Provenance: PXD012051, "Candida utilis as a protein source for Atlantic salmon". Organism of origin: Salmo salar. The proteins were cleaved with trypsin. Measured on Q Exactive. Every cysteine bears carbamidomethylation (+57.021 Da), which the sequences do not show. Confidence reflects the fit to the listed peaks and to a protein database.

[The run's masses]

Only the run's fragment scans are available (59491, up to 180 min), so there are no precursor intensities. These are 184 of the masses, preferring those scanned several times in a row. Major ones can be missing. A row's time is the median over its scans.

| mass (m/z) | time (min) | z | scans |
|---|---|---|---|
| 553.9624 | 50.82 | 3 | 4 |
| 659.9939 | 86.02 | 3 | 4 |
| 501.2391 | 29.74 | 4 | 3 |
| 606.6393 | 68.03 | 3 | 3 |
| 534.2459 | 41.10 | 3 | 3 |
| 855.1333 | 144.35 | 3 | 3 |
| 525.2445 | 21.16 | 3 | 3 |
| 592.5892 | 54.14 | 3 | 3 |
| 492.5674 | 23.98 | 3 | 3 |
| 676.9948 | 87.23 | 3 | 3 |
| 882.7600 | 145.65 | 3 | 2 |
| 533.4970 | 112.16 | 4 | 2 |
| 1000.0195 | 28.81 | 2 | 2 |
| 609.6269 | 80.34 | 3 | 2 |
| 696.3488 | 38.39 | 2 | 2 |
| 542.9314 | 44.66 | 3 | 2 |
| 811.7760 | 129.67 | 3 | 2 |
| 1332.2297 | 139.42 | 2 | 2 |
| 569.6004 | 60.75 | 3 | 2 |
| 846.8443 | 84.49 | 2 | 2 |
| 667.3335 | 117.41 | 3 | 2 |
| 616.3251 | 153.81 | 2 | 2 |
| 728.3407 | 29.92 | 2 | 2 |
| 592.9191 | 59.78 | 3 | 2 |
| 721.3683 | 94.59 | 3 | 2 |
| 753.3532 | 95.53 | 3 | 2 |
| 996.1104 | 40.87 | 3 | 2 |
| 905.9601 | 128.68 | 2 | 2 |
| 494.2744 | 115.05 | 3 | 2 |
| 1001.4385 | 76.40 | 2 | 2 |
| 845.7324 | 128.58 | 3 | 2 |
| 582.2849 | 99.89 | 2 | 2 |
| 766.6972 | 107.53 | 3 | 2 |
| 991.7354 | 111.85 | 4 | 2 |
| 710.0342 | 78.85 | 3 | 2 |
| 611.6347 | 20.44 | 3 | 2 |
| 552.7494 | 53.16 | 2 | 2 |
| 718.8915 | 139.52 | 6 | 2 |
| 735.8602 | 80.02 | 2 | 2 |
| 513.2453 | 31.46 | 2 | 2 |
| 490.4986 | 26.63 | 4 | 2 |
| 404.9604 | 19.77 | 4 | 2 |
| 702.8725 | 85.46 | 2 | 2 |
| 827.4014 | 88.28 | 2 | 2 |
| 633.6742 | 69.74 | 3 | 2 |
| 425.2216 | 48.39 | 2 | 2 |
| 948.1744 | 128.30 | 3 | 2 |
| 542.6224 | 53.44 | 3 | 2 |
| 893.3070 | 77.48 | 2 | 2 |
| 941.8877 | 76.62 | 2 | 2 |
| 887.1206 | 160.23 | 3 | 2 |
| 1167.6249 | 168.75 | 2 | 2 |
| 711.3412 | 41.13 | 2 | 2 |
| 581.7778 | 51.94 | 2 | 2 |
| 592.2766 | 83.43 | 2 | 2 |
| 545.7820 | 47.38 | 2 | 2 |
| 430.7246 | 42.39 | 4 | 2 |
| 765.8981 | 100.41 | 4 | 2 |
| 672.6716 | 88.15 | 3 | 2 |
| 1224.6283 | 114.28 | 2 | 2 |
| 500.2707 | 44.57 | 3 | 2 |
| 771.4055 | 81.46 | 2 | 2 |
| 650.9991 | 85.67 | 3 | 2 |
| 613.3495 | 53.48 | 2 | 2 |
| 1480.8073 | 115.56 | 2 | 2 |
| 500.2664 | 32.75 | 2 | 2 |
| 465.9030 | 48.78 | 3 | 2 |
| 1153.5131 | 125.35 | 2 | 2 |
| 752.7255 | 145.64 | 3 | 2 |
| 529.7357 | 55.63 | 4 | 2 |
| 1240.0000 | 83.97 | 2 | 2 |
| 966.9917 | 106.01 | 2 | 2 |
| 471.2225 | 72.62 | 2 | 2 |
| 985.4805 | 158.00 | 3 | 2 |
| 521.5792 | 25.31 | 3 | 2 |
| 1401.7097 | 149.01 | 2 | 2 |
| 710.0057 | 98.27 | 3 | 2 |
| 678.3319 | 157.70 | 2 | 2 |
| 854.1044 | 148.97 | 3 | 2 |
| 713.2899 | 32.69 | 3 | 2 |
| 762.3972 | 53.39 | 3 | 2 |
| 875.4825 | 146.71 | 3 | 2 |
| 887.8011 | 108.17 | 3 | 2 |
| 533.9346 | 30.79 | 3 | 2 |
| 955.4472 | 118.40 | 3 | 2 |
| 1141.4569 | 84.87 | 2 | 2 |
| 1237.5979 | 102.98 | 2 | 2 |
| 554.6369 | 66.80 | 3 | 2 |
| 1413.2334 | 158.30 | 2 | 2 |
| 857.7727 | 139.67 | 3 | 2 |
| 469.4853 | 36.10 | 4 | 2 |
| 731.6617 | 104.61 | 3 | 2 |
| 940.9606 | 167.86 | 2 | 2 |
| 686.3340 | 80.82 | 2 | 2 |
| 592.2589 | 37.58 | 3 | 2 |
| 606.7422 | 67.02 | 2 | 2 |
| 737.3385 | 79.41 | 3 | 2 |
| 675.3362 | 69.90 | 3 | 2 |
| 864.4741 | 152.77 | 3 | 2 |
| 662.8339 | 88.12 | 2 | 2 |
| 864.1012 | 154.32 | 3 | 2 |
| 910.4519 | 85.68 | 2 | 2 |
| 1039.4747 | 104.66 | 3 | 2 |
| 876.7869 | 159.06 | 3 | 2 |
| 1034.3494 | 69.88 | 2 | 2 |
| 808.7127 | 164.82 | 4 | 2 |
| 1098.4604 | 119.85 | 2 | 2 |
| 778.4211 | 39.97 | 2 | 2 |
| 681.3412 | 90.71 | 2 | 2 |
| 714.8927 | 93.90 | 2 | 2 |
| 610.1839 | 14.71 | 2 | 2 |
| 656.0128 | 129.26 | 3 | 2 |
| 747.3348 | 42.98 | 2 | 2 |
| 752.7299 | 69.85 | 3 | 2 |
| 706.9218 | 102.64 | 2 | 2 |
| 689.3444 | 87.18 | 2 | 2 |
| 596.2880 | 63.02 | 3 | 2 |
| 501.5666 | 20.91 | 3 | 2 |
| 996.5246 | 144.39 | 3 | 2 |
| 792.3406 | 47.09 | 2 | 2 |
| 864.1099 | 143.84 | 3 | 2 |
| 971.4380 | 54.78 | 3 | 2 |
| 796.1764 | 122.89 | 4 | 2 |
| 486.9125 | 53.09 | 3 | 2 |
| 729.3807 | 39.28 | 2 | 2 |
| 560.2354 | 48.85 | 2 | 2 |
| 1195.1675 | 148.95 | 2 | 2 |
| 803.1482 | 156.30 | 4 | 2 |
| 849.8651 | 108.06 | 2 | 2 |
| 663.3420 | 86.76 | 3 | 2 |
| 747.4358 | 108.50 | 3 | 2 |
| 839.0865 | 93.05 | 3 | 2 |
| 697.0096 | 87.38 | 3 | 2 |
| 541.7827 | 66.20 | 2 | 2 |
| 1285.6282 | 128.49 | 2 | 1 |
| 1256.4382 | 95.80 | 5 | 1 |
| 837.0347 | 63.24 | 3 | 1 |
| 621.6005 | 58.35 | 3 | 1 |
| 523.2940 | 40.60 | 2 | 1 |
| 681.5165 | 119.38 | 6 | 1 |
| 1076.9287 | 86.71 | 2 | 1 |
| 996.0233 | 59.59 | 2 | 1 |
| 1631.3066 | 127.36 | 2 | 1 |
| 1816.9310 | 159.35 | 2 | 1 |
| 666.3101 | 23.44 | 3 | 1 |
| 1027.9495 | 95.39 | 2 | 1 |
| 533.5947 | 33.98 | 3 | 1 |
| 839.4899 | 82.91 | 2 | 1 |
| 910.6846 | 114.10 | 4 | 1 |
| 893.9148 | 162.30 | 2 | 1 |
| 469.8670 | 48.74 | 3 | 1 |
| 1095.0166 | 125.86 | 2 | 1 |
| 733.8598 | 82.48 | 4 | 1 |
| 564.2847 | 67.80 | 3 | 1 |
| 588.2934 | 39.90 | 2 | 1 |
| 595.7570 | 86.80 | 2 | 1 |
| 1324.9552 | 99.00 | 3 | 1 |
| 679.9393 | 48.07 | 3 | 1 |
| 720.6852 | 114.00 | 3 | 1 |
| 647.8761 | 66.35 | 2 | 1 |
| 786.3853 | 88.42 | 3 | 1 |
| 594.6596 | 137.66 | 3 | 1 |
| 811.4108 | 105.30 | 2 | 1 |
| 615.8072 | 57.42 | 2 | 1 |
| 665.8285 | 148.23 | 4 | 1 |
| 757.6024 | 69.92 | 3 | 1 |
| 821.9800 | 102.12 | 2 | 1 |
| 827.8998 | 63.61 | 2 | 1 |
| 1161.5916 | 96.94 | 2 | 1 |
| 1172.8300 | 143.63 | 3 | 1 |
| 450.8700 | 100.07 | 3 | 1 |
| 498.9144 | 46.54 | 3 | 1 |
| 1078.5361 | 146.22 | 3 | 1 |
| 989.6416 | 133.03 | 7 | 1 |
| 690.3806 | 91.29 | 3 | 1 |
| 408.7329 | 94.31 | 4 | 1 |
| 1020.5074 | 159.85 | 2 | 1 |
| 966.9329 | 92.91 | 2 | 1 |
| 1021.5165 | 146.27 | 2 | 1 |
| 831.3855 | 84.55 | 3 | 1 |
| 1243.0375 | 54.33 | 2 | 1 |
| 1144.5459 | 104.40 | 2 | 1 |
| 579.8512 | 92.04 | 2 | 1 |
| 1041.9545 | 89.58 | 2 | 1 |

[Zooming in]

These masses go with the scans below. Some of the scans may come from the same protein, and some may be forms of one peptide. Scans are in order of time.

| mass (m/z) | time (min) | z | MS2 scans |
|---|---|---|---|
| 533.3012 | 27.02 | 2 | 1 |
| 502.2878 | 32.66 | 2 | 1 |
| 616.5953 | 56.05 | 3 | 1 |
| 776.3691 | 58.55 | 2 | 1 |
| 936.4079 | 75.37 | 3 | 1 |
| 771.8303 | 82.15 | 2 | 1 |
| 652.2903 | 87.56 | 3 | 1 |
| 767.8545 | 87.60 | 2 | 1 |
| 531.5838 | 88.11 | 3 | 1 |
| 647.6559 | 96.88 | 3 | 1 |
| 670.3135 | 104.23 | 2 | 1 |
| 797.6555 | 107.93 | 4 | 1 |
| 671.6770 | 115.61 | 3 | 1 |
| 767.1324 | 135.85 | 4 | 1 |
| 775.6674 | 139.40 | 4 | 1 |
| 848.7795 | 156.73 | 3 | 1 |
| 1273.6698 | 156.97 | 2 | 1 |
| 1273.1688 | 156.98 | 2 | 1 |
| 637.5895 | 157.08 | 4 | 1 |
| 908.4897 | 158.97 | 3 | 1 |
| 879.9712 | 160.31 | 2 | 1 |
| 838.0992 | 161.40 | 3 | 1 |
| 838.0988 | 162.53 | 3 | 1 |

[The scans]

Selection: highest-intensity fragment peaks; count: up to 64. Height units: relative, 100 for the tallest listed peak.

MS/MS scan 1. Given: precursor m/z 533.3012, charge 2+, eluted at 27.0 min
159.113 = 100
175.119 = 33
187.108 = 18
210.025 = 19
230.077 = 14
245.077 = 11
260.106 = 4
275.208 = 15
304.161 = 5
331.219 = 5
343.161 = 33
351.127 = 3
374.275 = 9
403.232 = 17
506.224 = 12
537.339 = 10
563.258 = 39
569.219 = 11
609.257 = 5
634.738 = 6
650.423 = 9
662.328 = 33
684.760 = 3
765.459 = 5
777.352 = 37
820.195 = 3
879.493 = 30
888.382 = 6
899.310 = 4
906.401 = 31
Peak labels:
y(2)	275.208
y(3)	374.275
y(4)	537.339
y(5)	650.423
y(7)	879.493
b(2)	187.108
a(2)	159.113
internal-NDL	343.161
internal-NDLY	506.224
Match: SVNDLYVKK (0.99)
Source protein: Heparin cofactor 2 (LOC106603687, A0A1S3RLE8)
Apparently also in the isolation window: SAEDVCVER [z=2] - y(1) 175.119, y(2) 304.161, y(3) 403.232, y(4) 563.258, y(5) 662.328, y(6) 777.352, y(7) 906.401

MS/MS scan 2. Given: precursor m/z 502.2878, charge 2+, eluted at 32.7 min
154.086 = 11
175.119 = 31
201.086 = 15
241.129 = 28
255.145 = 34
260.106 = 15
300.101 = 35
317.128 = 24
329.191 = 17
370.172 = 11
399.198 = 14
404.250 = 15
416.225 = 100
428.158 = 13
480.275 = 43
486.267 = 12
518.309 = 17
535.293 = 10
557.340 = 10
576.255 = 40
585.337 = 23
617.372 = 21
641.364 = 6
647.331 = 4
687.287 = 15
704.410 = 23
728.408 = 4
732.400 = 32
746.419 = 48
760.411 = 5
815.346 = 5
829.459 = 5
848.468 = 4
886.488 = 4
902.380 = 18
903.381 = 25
Peak labels:
y(1)	175.119
y(4)	518.309
y(5)	617.372
y(6)	746.419
b(4)	486.267
b(5)	585.337
b(6)	732.400
b(7)	829.459
y(2)-NH3	255.145
y(6)-H2O	728.408
b(2)-NH3	241.129
b(3)-NH3	370.172
a(5)	557.340
a(6)	704.410
Match: TREVVFPR (0.99)
Source protein: Heparin cofactor 2 (LOC106603687, A0A1S3RLE8)

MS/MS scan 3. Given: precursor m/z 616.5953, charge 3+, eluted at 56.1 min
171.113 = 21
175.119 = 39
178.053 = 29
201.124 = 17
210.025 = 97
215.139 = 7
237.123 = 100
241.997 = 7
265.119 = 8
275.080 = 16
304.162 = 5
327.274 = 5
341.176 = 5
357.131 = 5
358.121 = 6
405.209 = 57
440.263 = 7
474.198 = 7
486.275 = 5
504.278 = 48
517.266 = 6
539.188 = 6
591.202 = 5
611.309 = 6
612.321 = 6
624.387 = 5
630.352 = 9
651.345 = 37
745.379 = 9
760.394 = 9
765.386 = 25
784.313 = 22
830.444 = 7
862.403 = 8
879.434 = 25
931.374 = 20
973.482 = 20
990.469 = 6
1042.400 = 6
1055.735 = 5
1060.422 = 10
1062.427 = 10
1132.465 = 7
Peak labels:
y(1)	175.119
y(2)	304.162
y(3)	405.209
y(4)	504.278
y(5)	651.345
y(6)	765.386
y(7)	879.434
b(2)	265.119
b(5)	539.188
y(7)-NH3	862.403
y(8)-NH3	990.469
a(2)	237.123
internal-VT	201.124
internal-GGC	275.080
Match: TYGGCMGNQNNFVTER (0.99)
Source protein: Protein AMBP (AMBP, B5XD04)

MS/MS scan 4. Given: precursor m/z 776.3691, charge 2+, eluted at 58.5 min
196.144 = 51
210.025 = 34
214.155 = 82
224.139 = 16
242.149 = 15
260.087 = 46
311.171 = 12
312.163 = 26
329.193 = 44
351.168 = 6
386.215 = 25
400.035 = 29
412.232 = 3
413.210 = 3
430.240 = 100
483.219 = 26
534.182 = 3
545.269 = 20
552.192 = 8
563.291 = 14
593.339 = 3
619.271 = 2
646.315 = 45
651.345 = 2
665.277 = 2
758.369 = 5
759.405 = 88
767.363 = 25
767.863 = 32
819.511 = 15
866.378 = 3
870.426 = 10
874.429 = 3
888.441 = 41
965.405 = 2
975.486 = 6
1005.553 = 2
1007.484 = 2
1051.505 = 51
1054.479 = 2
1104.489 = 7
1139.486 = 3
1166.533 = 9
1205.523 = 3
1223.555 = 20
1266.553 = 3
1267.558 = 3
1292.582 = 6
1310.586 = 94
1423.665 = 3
Peak labels:
y(3)	329.193
y(4)	430.240
y(5)	545.269
y(6)	646.315
y(7)	759.405
y(8)	888.441
y(9)	1051.505
y(10)	1166.533
y(12)	1310.586
y(13)	1423.665
b(2)	242.149
y(3)-NH3	312.163
y(4)-H2O	412.232
y(4)-NH3	413.210
y(8)-H2O	870.426
y(12)-H2O	1292.582
b(2)-H2O	224.139
b(3)-H2O	311.171
b(5)-H2O	483.219
b(10)-H2O	1104.489
b(11)-H2O	1205.523
a(2)	214.155
precursor-H2O^2+	767.363
internal-SGD	260.087
precursor-H2O^2+ isotope	767.863
Match: QISGDYELTDTPGR (0.99)
Source protein: Protein AMBP (AMBP, B5XD04)

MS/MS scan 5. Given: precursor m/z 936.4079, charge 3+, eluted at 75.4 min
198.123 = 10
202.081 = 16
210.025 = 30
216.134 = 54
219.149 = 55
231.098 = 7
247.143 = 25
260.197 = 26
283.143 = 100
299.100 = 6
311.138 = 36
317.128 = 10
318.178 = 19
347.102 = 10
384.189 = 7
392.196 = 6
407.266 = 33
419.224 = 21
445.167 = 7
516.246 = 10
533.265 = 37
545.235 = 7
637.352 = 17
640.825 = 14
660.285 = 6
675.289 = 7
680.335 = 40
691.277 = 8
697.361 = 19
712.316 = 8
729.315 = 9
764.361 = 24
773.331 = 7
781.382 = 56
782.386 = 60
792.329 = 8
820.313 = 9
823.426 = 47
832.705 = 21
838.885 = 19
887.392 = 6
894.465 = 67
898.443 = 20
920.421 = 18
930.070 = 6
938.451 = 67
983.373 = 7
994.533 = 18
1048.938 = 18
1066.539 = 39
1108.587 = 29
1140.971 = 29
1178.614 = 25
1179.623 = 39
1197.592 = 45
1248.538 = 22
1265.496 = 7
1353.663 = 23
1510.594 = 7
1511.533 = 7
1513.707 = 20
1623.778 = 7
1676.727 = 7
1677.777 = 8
Peak labels:
y(2)	260.197
y(3)	407.266
y(5)	637.352
y(7)	823.426
y(8)	938.451
y(9)	1066.539
y(10)	1197.592
y(12)	1353.663
y(13)	1513.707
y(14)^2+	838.885
y(19)^2+	1140.971
y(21)^2+	1248.538
b(2)	311.138
b(6)	712.316
y(8)-H2O	920.421
b(8)-H2O	983.373
b(21)-NH3^2+	1265.496
a(2)	283.143
precursor-H2O^3+	930.070
internal-CGV	317.128
internal-GEC	347.102
Match: FYSKGECEEYCGVMKDGETEFLK isolated at M+1 (0.99)
Source protein: Protein AMBP (AMBP, B5XD04)

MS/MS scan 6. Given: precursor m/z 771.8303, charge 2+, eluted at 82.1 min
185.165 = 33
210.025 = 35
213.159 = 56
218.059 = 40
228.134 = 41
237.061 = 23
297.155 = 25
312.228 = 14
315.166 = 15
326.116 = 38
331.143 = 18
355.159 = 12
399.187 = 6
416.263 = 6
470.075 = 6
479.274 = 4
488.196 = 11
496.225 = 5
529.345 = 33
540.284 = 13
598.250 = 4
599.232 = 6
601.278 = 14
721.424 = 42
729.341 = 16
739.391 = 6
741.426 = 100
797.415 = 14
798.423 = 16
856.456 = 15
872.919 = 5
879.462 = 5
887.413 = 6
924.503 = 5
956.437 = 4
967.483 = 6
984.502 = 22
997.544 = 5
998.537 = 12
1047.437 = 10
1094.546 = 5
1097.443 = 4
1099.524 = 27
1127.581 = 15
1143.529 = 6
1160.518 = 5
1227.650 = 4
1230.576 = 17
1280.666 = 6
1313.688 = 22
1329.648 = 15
Peak labels:
y(2)	326.116
y(4)	496.225
b(4)	488.196
b(5)	601.278
b(6)	729.341
b(8)	887.413
b(9)	1047.437
b(10)	1160.518
b(3)-H2O	355.159
Match: DKEDLQTGCLGCF (0.90)
Source protein: Retinoic acid receptor responder protein 2 (LOC123741599, A0ABM3EH65)
Apparently also in the isolation window: IVVMDQDPDIQLR [z=2] - b(2) 213.159, b(3) 312.228, y(3) 416.263, y(4) 529.345, y(6) 741.426, y(8) 984.502, y(10) 1230.576, y(11) 1329.648

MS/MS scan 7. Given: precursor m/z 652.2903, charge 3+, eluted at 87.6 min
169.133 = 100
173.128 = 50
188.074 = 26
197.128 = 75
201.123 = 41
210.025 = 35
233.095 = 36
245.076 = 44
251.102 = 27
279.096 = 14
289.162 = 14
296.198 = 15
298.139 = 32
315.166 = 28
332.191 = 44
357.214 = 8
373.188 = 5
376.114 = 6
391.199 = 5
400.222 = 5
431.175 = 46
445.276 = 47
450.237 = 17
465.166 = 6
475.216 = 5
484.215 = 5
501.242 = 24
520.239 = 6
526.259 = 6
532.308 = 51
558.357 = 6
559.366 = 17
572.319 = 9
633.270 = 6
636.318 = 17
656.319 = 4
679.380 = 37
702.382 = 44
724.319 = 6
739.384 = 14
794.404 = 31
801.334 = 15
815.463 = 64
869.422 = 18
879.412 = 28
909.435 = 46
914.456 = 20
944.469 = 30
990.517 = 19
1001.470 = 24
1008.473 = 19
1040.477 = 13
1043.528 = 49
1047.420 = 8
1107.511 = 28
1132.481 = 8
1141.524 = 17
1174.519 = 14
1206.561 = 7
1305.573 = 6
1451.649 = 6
Peak labels:
y(3)	332.191
y(4)	445.276
y(5)	532.308
y(6)	679.380
y(7)	794.404
y(8)	909.435
y(9)	1040.477
y(10)	1141.524
y(12)	1451.649
b(3)	376.114
y(2)-NH3	201.123
y(3)-NH3	315.166
b(5)-H2O	633.270
a(2)	233.095
internal-DKF	391.199
internal-EDKF	520.239
Match: MEDKFYTMDDFSLNAK (0.99)
Source protein: Protein Z-dependent protease inhibitor isoform X1 (LOC106596263, A0A1S3QUH2)

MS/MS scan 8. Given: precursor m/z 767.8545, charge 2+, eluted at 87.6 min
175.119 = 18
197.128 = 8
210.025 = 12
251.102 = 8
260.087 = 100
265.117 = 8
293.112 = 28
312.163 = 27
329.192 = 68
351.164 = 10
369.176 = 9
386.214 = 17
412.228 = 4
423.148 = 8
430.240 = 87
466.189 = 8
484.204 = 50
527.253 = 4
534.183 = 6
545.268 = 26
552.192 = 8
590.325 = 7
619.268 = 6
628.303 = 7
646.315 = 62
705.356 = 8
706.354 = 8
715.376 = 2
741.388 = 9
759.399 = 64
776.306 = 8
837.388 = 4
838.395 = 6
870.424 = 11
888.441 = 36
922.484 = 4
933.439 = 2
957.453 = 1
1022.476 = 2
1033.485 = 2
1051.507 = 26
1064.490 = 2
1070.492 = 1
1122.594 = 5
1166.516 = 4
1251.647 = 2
Against scan 4, this peptide measures about 17.03 Da lighter. The peaks in common include scan 4's y(3), y(4), y(5), y(6), y(7), y(8) and y(9).
Peak labels:
y(1)	175.119
y(3)	329.192
y(4)	430.240
y(5)	545.268
y(6)	646.315
y(7)	759.399
y(8)	888.441
y(9)	1051.507
b(4)	369.176
b(5)	484.204
b(7)	776.306
y(3)-NH3	312.163
y(4)-H2O	412.228
y(5)-H2O	527.253
y(6)-H2O	628.303
y(7)-H2O	741.388
y(8)-H2O	870.424
y(9)-H2O	1033.485
b(4)-H2O	351.164
b(5)-H2O	466.189
a(2)	197.128
internal-SGD	260.087
internal-YE-CO	265.117
internal-YE	293.112
internal-SGDY	423.148
Match: (pyro)-QISGDYELTDTPGR (0.99)
Source protein: Protein AMBP (AMBP, B5XD04)

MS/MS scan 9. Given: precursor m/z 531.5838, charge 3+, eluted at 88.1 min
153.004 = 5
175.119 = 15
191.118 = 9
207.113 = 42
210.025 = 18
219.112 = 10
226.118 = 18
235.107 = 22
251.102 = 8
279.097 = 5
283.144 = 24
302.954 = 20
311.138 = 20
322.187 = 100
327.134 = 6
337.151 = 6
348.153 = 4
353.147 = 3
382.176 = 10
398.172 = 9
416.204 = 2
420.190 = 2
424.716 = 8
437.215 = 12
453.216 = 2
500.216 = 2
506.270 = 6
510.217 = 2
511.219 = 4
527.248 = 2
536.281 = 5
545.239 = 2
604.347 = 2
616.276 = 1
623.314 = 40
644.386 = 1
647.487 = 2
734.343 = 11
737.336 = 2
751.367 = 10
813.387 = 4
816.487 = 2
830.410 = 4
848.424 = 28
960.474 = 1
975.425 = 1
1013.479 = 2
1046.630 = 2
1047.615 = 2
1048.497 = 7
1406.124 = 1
Peak labels:
y(1)	175.119
y(2)	322.187
y(3)	437.215
y(3)^2+	219.112
y(4)	536.281
y(5)	623.314
y(6)	751.367
y(7)	848.424
y(7)^2+	424.716
y(9)	1048.497
b(2)	235.107
b(3)	398.172
b(4)	545.239
b(5)	616.276
y(3)-NH3	420.190
y(6)-NH3	734.343
y(7)-H2O	830.410
y(7)-NH3^2+	416.204
a(2)	207.113
internal-PQ	226.118
internal-YF-CO	283.144
internal-YF	311.138
internal-YY	327.134
internal-FAE	348.153
internal-YFA	382.176
internal-YFAE	511.219
internal-PQSVD	527.248
Match: AYYFAEPQSVDFR (0.99)
Source protein: Heparin cofactor 2 (LOC106603687, A0A1S3RLE8)

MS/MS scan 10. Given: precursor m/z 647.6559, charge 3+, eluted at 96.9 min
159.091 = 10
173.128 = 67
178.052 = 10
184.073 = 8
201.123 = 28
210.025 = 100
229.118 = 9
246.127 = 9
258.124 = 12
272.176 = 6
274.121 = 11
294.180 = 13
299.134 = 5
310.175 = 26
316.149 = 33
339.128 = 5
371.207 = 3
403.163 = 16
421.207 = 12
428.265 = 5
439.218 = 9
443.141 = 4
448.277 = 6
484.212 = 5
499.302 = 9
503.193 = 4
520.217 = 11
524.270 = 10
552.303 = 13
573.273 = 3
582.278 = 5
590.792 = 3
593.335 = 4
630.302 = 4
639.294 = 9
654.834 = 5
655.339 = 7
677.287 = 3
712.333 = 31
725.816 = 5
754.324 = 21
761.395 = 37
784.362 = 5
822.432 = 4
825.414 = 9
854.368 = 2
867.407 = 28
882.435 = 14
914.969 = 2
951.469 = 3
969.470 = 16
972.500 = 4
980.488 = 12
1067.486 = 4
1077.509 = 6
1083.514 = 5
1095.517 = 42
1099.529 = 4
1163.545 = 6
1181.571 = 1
Peak labels:
y(2)	310.175
y(3)	439.218
y(4)	552.303
y(5)	712.333
y(6)	825.414
y(7)	882.435
y(8)	969.470
y(9)	1083.514
y(10)^2+	590.792
b(3)	428.265
b(4)	499.302
b(6)	761.395
b(8)	972.500
y(3)-H2O	421.207
y(8)-H2O	951.469
y(10)-NH3	1163.545
y(10)-NH3^2+	582.278
y(11)-H2O^2+	639.294
b(10)-NH3	1099.529
internal-PNS	299.134
internal-IWA	371.207
internal-CLE	403.163
internal-WAFD	520.217
imm. W	159.091
Match: KIWAFDPNSGLCLEYK (0.99)
Source protein: Protein AMBP (AMBP, B5XD04)

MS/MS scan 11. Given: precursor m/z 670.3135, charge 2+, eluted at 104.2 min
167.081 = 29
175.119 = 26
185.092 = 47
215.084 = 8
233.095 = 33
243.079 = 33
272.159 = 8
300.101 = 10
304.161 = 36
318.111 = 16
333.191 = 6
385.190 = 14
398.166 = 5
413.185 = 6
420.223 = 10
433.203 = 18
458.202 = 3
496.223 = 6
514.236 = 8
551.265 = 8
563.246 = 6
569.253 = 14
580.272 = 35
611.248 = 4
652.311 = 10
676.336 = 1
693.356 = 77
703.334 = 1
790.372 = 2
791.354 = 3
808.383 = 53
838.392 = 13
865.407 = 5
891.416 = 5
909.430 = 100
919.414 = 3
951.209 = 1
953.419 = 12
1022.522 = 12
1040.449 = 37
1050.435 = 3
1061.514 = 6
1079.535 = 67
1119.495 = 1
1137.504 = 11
Peak labels:
y(1)	175.119
y(2)	304.161
y(3)	433.203
y(4)	580.272
y(5)	693.356
y(6)	808.383
y(7)	909.430
y(8)	1022.522
y(9)	1079.535
b(3)	318.111
y(4)-NH3	563.246
y(5)-NH3	676.336
y(6)-H2O	790.372
y(6)-NH3	791.354
y(7)-H2O	891.416
b(2)-H2O	243.079
b(3)-H2O	300.101
b(4)-H2O	413.185
b(5)-H2O	514.236
a(2)	233.095
internal-GLT	272.159
Match: EMGLTDLFEER (0.99)
Source protein: Heparin cofactor 2 (LOC106603687, A0A1S3RLE8)

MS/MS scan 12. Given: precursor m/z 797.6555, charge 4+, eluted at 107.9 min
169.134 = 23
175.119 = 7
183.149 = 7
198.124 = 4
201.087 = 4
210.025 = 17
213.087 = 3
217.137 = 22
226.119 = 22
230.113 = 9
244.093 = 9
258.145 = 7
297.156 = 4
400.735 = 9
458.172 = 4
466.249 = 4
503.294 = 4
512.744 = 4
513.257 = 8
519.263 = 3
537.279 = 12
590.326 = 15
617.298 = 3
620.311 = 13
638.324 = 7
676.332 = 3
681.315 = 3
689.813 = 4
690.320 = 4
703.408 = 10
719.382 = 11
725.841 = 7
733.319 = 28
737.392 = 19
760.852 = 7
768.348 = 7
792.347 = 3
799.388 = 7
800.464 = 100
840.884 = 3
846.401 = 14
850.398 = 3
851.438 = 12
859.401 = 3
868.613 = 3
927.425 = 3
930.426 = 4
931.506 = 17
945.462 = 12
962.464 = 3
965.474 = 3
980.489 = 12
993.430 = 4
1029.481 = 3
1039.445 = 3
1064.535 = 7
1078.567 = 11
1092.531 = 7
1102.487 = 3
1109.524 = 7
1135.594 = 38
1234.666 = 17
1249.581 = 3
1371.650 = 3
Peak labels:
y(1)	175.119
y(4)	503.294
y(5)	590.326
y(6)	703.408
y(7)	800.464
y(7)^2+	400.735
y(8)	931.506
y(9)	1078.567
y(10)	1135.594
y(11)	1234.666
b(5)	537.279
b(6)	638.324
b(7)	737.392
b(8)	851.438
b(9)	980.489
b(10)	1109.524
b(5)-H2O	519.263
b(6)-H2O	620.311
b(7)-H2O	719.382
b(9)-H2O	962.464
b(12)-H2O	1249.581
b(13)-H2O^2+	689.813
b(15)-H2O^2+	760.852
internal-EA	201.087
internal-TQ	230.113
internal-NE	244.093
b(13)-H2O^2+ isotope	690.320
Match: HQGTITVNEEGTEAAALTQVGFMPLSSQIR isolated at M+2 (0.98)
Source protein: Heparin cofactor 2 (LOC106603687, A0A1S3RLE8)

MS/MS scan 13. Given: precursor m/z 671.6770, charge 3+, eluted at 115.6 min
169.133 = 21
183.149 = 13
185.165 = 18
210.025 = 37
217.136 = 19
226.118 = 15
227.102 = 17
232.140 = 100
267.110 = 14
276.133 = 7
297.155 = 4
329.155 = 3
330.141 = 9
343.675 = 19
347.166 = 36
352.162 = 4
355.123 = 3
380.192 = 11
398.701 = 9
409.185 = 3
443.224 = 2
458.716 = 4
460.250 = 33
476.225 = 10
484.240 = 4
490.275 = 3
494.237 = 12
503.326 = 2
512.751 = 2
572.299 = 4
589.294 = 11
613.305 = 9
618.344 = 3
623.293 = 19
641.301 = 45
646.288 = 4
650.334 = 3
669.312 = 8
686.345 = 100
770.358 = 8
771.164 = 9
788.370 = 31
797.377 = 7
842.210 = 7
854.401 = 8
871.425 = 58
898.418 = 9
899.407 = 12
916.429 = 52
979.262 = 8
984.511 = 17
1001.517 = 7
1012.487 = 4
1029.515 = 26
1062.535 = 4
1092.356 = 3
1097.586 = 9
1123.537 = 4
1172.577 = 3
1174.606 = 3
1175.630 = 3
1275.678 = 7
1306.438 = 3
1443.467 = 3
Peak labels:
y(2)	232.140
y(3)	347.166
y(4)	460.250
y(5)	589.294
y(6)	686.345
y(6)^2+	343.675
y(8)	871.425
y(9)	984.511
y(10)	1097.586
b(2)	267.110
b(3)	380.192
b(4)	494.237
b(5)	641.301
b(6)	788.370
b(7)	916.429
b(7)^2+	458.716
b(8)	1029.515
y(3)-H2O	329.155
y(3)-NH3	330.141
y(4)-NH3	443.224
y(6)-NH3	669.312
y(7)-NH3	797.377
y(7)-H2O^2+	398.701
y(8)-NH3	854.401
y(9)-NH3^2+	484.240
b(4)-H2O	476.225
b(5)-H2O	623.293
b(6)-H2O	770.358
b(7)-H2O	898.418
b(7)-NH3	899.407
b(8)-NH3	1012.487
a(5)	613.305
a(8)	1001.517
internal-QP	226.118
internal-PE	227.102
internal-FQ	276.133
internal-NFF	409.185
Match: EHLNFFQLLGQPEIN(deam)GR (0.99)
Source protein: Retinoic acid receptor responder protein 2 (LOC123741599, A0ABM3EH65)

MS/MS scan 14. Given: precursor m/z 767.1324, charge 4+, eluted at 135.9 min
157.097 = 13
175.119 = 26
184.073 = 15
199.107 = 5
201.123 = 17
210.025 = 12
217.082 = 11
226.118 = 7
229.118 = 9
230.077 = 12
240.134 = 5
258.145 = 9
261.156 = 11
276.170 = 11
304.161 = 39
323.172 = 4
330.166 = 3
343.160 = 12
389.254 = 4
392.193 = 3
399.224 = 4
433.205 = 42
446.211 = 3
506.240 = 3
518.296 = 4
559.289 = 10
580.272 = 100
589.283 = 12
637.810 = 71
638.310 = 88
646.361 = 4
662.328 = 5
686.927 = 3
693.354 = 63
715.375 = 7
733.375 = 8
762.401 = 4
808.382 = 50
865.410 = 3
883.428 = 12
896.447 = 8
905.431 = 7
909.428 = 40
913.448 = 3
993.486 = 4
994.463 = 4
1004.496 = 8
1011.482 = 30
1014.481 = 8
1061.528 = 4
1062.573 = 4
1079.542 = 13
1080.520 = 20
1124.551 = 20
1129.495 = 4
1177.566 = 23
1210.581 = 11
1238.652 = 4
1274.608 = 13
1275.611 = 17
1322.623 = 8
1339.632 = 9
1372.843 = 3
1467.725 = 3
Peak labels:
y(1)	175.119
y(2)	304.161
y(3)	433.205
y(4)	580.272
y(5)	693.354
y(6)	808.382
y(7)	909.428
y(9)	1079.542
y(15)^2+	913.448
b(2)	276.170
b(3)	389.254
b(4)	518.296
b(5)	646.361
b(6)	733.375
b(7)	896.447
b(8)	1011.482
b(8)^2+	506.240
b(9)	1124.551
y(7)-H2O^2+	446.211
y(8)-H2O	1004.496
y(9)-H2O	1061.528
b(6)-H2O	715.375
b(8)-NH3	994.463
internal-DL-CO	201.123
internal-TD	217.082
internal-DL	229.118
internal-DN	230.077
internal-KE-H2O	240.134
internal-KE	258.145
internal-LTD	330.166
internal-IDN	343.160
Match: FKLEQSYDLIDNLKEM(ox)GLTDLFEER isolated at M+3 (0.95)
Source protein: Heparin cofactor 2 (LOC106603687, A0A1S3RLE8)

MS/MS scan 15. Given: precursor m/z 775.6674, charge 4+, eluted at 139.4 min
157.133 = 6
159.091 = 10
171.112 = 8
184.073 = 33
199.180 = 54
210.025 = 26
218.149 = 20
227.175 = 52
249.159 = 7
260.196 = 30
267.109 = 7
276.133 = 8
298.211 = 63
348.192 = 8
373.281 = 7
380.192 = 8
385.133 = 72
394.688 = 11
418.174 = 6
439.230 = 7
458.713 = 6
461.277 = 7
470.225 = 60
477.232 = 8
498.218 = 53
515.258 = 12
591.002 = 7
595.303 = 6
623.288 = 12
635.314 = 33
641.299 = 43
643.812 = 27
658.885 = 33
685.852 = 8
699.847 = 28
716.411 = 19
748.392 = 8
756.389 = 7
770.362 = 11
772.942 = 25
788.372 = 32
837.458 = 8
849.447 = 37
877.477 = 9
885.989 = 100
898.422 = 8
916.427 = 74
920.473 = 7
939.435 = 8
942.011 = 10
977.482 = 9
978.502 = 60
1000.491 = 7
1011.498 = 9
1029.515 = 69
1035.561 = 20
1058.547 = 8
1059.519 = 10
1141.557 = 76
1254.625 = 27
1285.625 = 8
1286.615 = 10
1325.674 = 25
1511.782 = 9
Peak labels:
y(2)	260.196
y(3)	373.281
y(11)^2+	658.885
y(12)^2+	716.411
y(13)^2+	772.942
y(14)^2+	837.458
y(15)^2+	885.989
y(15)^3+	591.002
b(2)	267.109
b(3)	380.192
b(5)	641.299
b(6)	788.372
b(6)^2+	394.688
b(7)	916.427
b(7)^2+	458.713
b(8)	1029.515
b(8)^2+	515.258
y(15)-NH3^2+	877.477
b(5)-H2O	623.288
b(6)-H2O	770.362
b(7)-H2O	898.422
b(8)-H2O	1011.498
Match: EHLNFFQLLGQPEIN(deam)GREFNINLLLK isolated at M+2 (0.90)
Source protein: Retinoic acid receptor responder protein 2 (LOC123741599, A0ABM3EH65)

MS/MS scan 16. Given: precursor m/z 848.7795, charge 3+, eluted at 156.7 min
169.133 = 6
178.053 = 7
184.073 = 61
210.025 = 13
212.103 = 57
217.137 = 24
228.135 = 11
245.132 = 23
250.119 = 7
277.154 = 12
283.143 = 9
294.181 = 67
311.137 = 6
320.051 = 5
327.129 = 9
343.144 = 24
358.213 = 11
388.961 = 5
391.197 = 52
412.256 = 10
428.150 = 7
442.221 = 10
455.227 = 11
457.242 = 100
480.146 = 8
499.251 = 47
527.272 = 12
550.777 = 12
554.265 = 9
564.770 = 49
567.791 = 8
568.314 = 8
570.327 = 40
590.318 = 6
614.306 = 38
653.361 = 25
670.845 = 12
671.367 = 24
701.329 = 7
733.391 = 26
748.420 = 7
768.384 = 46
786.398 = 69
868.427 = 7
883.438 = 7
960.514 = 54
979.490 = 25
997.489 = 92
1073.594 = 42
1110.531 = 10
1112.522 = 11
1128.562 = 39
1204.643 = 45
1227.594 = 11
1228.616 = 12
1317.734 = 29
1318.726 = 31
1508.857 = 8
Peak labels:
y(2)	294.181
y(3)	457.242
y(4)	570.327
y(5)	733.391
y(7)	960.514
y(8)	1073.594
y(9)	1204.643
y(10)	1317.734
b(6)	671.367
b(7)	786.398
b(8)	883.438
b(8)^2+	442.221
b(9)	997.489
b(9)^2+	499.251
b(10)^2+	564.770
b(11)	1227.594
b(11)^2+	614.306
b(12)^2+	670.845
y(2)-NH3	277.154
b(6)-H2O	653.361
b(7)-H2O	768.384
b(9)-H2O	979.490
b(10)-H2O	1110.531
internal-PN	212.103
internal-LM-CO	217.137
internal-LN	228.135
internal-LM	245.132
internal-YF-CO	283.143
internal-YF	311.137
internal-DPN	327.129
internal-PNM	343.144
internal-LML	358.213
internal-LNY	391.197
y(10) isotope	1318.726
Match: ESLKNVDPNMVLMLLNYLYFK (0.99)
Source protein: Heparin cofactor 2 (LOC106603687, A0A1S3RLE8)

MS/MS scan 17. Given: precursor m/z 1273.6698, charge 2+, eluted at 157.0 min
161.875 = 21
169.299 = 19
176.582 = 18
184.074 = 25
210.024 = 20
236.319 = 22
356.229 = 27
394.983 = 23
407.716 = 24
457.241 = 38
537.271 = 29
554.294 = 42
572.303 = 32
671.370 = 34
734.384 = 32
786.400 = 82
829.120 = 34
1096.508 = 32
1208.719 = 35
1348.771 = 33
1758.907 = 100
Peak labels:
y(3)	457.241
y(14)	1758.907
b(5)	572.303
b(6)	671.370
b(7)	786.400
b(5)-H2O	554.294
internal-LKN	356.229
Match: ESLKNVDPNMVLMLLNYLYFK isolated at M+2 (0.60)
Source protein: Heparin cofactor 2 (LOC106603687, A0A1S3RLE8), if the peptide is right

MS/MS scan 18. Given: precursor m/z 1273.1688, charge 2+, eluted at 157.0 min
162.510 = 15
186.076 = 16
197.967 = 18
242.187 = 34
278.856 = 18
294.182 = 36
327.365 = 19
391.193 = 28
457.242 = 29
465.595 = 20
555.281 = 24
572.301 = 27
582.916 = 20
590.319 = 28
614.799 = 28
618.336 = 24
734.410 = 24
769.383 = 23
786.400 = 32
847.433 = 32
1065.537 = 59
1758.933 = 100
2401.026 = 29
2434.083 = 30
Peak labels:
y(2)	294.182
y(3)	457.242
y(6)	847.433
y(14)	1758.933
b(5)	572.301
b(7)	786.400
b(5)-NH3	555.281
internal-LK	242.187
Match: ESLKNVDPNMVLMLLNYLYFK isolated at M+1 (0.90)
Source protein: Heparin cofactor 2 (LOC106603687, A0A1S3RLE8)

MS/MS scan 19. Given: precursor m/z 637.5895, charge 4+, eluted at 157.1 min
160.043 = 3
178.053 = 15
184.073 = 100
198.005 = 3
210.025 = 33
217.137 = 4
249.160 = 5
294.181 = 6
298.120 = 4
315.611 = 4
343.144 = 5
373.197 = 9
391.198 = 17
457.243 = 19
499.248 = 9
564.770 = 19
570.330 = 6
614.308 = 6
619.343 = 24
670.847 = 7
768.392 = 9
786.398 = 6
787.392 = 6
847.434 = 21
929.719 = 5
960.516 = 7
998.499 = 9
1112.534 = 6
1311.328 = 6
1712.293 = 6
Peak labels:
y(2)	294.181
y(3)	457.243
y(4)	570.330
y(6)	847.434
y(7)	960.516
b(7)	786.398
b(9)^2+	499.248
b(10)^2+	564.770
b(11)^2+	614.308
b(12)^2+	670.847
b(7)-H2O	768.392
internal-PNM	343.144
internal-LNY	391.198
Match: ESLKNVDPNMVLMLLNYLYFK isolated at M+3 (0.99)
Source protein: Heparin cofactor 2 (LOC106603687, A0A1S3RLE8)

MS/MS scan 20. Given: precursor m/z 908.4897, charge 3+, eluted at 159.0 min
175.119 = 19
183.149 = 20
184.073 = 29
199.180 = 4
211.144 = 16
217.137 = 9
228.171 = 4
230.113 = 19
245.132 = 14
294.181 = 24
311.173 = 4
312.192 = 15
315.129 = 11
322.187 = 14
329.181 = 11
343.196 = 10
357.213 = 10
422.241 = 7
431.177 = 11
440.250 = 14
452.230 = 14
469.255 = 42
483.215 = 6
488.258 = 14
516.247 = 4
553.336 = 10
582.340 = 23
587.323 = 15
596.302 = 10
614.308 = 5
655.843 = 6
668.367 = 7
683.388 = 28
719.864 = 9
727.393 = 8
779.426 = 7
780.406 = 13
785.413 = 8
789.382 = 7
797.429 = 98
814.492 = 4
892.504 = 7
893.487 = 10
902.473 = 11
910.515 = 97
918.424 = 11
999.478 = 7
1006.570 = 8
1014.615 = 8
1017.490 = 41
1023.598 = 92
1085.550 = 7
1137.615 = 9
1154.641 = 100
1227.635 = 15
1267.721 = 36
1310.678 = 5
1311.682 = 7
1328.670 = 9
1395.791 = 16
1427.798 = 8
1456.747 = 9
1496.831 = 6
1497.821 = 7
Peak labels:
y(1)	175.119
y(2)	322.187
y(3)	469.255
y(4)	582.340
y(5)	683.388
y(6)	797.429
y(7)	910.515
y(8)	1023.598
y(9)	1154.641
y(10)	1267.721
y(11)	1395.791
y(12)	1496.831
b(2)	228.171
b(3)	357.213
b(4)	488.258
b(5)	587.323
b(7)	789.382
b(8)	902.473
b(9)	1017.490
b(11)	1227.635
b(12)	1328.670
b(13)	1456.747
b(14)^2+	785.413
y(3)-NH3	452.230
y(6)-H2O	779.426
y(6)-NH3	780.406
y(7)-H2O	892.504
y(7)-NH3	893.487
y(8)-NH3	1006.570
y(9)-NH3	1137.615
b(2)-NH3	211.144
b(9)-H2O	999.478
b(12)-H2O	1310.678
b(12)-H2O^2+	655.843
b(13)-H2O^2+	719.864
internal-LM-CO	217.137
internal-TQ	230.113
internal-LM	245.132
internal-PLT-H2O	294.181
internal-INT-H2O	311.173
internal-PLT	312.192
internal-INT	329.181
internal-LTQ	343.196
internal-SDLD	431.177
internal-PLTQ	440.250
internal-PLTQL	553.336
b(12)-H2O isotope	1311.682
Match: VKEMVSDLDPLTQLMLINTIFFR (0.99)
Source protein: Protein Z-dependent protease inhibitor isoform X1 (LOC106596263, A0A1S3QUH2)

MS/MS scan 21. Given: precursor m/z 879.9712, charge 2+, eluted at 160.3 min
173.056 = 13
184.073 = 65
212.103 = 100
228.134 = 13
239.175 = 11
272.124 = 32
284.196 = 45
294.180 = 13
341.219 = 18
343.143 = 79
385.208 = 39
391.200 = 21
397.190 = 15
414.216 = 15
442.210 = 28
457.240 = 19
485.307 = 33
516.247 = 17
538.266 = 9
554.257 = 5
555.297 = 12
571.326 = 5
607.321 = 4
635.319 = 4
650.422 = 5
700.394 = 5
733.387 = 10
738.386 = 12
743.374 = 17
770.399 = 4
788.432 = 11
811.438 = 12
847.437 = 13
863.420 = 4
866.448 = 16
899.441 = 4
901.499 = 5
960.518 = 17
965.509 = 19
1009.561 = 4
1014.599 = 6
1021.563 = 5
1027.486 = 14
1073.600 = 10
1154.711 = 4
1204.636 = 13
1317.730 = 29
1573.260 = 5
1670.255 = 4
Compared with scan 16, this peptide measures about 785.39 Da lighter. Recurring here: scan 16's y(2), y(3), y(5), y(7), y(8), y(9) and y(10). Moved by the same mass: that scan's b(9) to 212.103 (b(2) here), b(11) to 442.210 (b(4) here).
Peak labels:
y(2)	294.180
y(3)	457.240
y(5)	733.387
y(6)	847.437
y(7)	960.518
y(8)	1073.600
y(9)	1204.636
y(10)	1317.730
b(2)	212.103
b(3)	343.143
b(4)	442.210
b(5)	555.297
y(11)-NH3^2+	700.394
b(5)-NH3	538.266
a(4)	414.216
internal-LN	228.134
internal-LLN	341.219
internal-LNY	391.200
internal-NYLY	554.257
Match: PNMVLMLLNYLYFK (0.99)
Source protein: Heparin cofactor 2 (LOC106603687, A0A1S3RLE8)

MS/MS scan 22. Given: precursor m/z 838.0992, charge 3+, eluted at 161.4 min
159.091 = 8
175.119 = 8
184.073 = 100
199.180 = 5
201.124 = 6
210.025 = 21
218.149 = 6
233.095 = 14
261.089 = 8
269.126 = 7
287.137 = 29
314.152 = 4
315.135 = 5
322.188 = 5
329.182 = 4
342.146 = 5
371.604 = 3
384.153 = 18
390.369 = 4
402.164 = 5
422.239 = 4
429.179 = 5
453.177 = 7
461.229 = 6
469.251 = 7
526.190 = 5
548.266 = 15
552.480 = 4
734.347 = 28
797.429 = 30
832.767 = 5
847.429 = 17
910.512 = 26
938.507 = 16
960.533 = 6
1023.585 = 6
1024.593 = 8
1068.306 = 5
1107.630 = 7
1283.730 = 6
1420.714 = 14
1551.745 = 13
Against scan 20, this peptide measures about 211.17 Da lighter. Recurring here: scan 20's y(1), y(2), y(3), y(6), y(7) and y(8).
Peak labels:
y(1)	175.119
y(2)	322.188
y(3)	469.251
y(6)	797.429
y(7)	910.512
y(8)	1023.585
y(10)	1283.730
b(2)	261.089
b(3)-H2O	342.146
b(4)-H2O	429.179
a(2)	233.095
internal-INT	329.182
Match: EMVSDLDPLTQLM(ox)LINTIFFR (0.90)
Source protein: Protein Z-dependent protease inhibitor isoform X1 (LOC106596263, A0A1S3QUH2)

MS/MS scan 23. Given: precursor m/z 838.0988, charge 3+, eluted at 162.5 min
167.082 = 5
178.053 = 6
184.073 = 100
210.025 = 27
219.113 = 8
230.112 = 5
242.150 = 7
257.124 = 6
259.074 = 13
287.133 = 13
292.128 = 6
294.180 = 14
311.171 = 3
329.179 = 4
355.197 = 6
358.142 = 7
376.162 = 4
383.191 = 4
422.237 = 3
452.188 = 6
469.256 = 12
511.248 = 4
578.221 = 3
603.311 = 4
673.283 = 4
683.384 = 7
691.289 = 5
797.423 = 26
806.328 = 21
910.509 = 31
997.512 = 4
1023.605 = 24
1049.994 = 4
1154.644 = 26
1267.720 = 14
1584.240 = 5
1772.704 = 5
Same precursor as scan 22. A modification may sit on another residue here, which would move the fragments between the two sites. Recurring here: that scan's y(3), y(6), y(7) and y(8).
Peak labels:
y(3)	469.256
y(5)	683.384
y(6)	797.423
y(7)	910.509
y(8)	1023.605
y(9)	1154.644
y(10)	1267.720
b(5)	578.221
b(6)	691.289
b(7)	806.328
b(2)-H2O	259.074
b(3)-H2O	358.142
b(6)-H2O	673.283
internal-TQ	230.112
internal-QL	242.150
internal-INT-H2O	311.171
internal-INT	329.179
Match: EM(ox)VSDLDPLTQLMLINTIFFR (0.99)
Source protein: Protein Z-dependent protease inhibitor isoform X1 (LOC106596263, A0A1S3QUH2)

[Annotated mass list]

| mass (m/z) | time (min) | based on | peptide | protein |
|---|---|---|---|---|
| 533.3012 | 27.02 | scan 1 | SVNDLYVKK | Heparin cofactor 2 (A0A1S3RLE8) |
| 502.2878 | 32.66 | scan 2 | TREVVFPR | Heparin cofactor 2 (A0A1S3RLE8) |
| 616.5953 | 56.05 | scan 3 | TYGGCMGNQNNFVTER | AMBP |
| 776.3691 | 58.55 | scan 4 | QISGDYELTDTPGR | AMBP |
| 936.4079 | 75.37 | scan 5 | FYSKGECEEYCGVMKDGETEFLK isolated at M+1 | AMBP |
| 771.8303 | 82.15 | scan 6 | DKEDLQTGCLGCF | Retinoic acid receptor responder protein 2 (A0ABM3EH65) |
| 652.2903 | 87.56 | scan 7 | MEDKFYTMDDFSLNAK | Protein Z-dependent protease inhibitor isoform X1 (A0A1S3QUH2) |
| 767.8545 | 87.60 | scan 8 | (pyro)-QISGDYELTDTPGR | AMBP |
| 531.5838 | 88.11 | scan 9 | AYYFAEPQSVDFR | Heparin cofactor 2 (A0A1S3RLE8) |
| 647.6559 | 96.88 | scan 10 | KIWAFDPNSGLCLEYK | AMBP |
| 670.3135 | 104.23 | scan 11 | EMGLTDLFEER | Heparin cofactor 2 (A0A1S3RLE8) |
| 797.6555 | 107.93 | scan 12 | HQGTITVNEEGTEAAALTQVGFMPLSSQIR isolated at M+2 | Heparin cofactor 2 (A0A1S3RLE8) |
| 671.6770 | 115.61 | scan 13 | EHLNFFQLLGQPEIN(deam)GR | Retinoic acid receptor responder protein 2 (A0ABM3EH65) |
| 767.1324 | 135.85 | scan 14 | FKLEQSYDLIDNLKEM(ox)GLTDLFEER isolated at M+3 | Heparin cofactor 2 (A0A1S3RLE8) |
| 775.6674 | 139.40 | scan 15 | EHLNFFQLLGQPEIN(deam)GREFNINLLLK isolated at M+2 | Retinoic acid receptor responder protein 2 (A0ABM3EH65) |
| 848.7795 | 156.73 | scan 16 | ESLKNVDPNMVLMLLNYLYFK | Heparin cofactor 2 (A0A1S3RLE8) |
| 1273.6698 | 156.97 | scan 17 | ESLKNVDPNMVLMLLNYLYFK isolated at M+2 (uncertain) | Heparin cofactor 2 (A0A1S3RLE8), if the peptide is right |
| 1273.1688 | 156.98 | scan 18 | ESLKNVDPNMVLMLLNYLYFK isolated at M+1 | Heparin cofactor 2 (A0A1S3RLE8) |
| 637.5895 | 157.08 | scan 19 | ESLKNVDPNMVLMLLNYLYFK isolated at M+3 | Heparin cofactor 2 (A0A1S3RLE8) |
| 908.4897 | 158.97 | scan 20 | VKEMVSDLDPLTQLMLINTIFFR | Protein Z-dependent protease inhibitor isoform X1 (A0A1S3QUH2) |
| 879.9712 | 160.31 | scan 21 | PNMVLMLLNYLYFK | Heparin cofactor 2 (A0A1S3RLE8) |
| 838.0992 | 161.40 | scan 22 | EMVSDLDPLTQLM(ox)LINTIFFR | Protein Z-dependent protease inhibitor isoform X1 (A0A1S3QUH2) |
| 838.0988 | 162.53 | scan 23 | EM(ox)VSDLDPLTQLMLINTIFFR | Protein Z-dependent protease inhibitor isoform X1 (A0A1S3QUH2) |

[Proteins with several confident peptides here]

- Scans 1, 2, 9, 11, 12, 14, 16, 18, 19 and 21: 8 peptides of Heparin cofactor 2 (LOC106603687, A0A1S3RLE8). These scans cover residues 234-242, 256-268, 290-310, 403-435 and 453-482 of its 513 residues. Scan 17 may belong here too.
- Scans 3, 4, 5, 8 and 10: 4 peptides of Protein AMBP (AMBP, B5XD04). These scans cover residues 92-105, 266-281, 307-322 and 333-355 of its 357 residues.
- Scans 6, 13 and 15: 3 peptides of Retinoic acid receptor responder protein 2 (LOC123741599, A0ABM3EH65). These scans cover residues 57-82 and 161-173 of its 173 residues.
- Scans 7, 20, 22 and 23: 3 peptides of Protein Z-dependent protease inhibitor isoform X1 (LOC106596263, A0A1S3QUH2). These scans cover residues 176-198 and 231-246 of its 405 residues.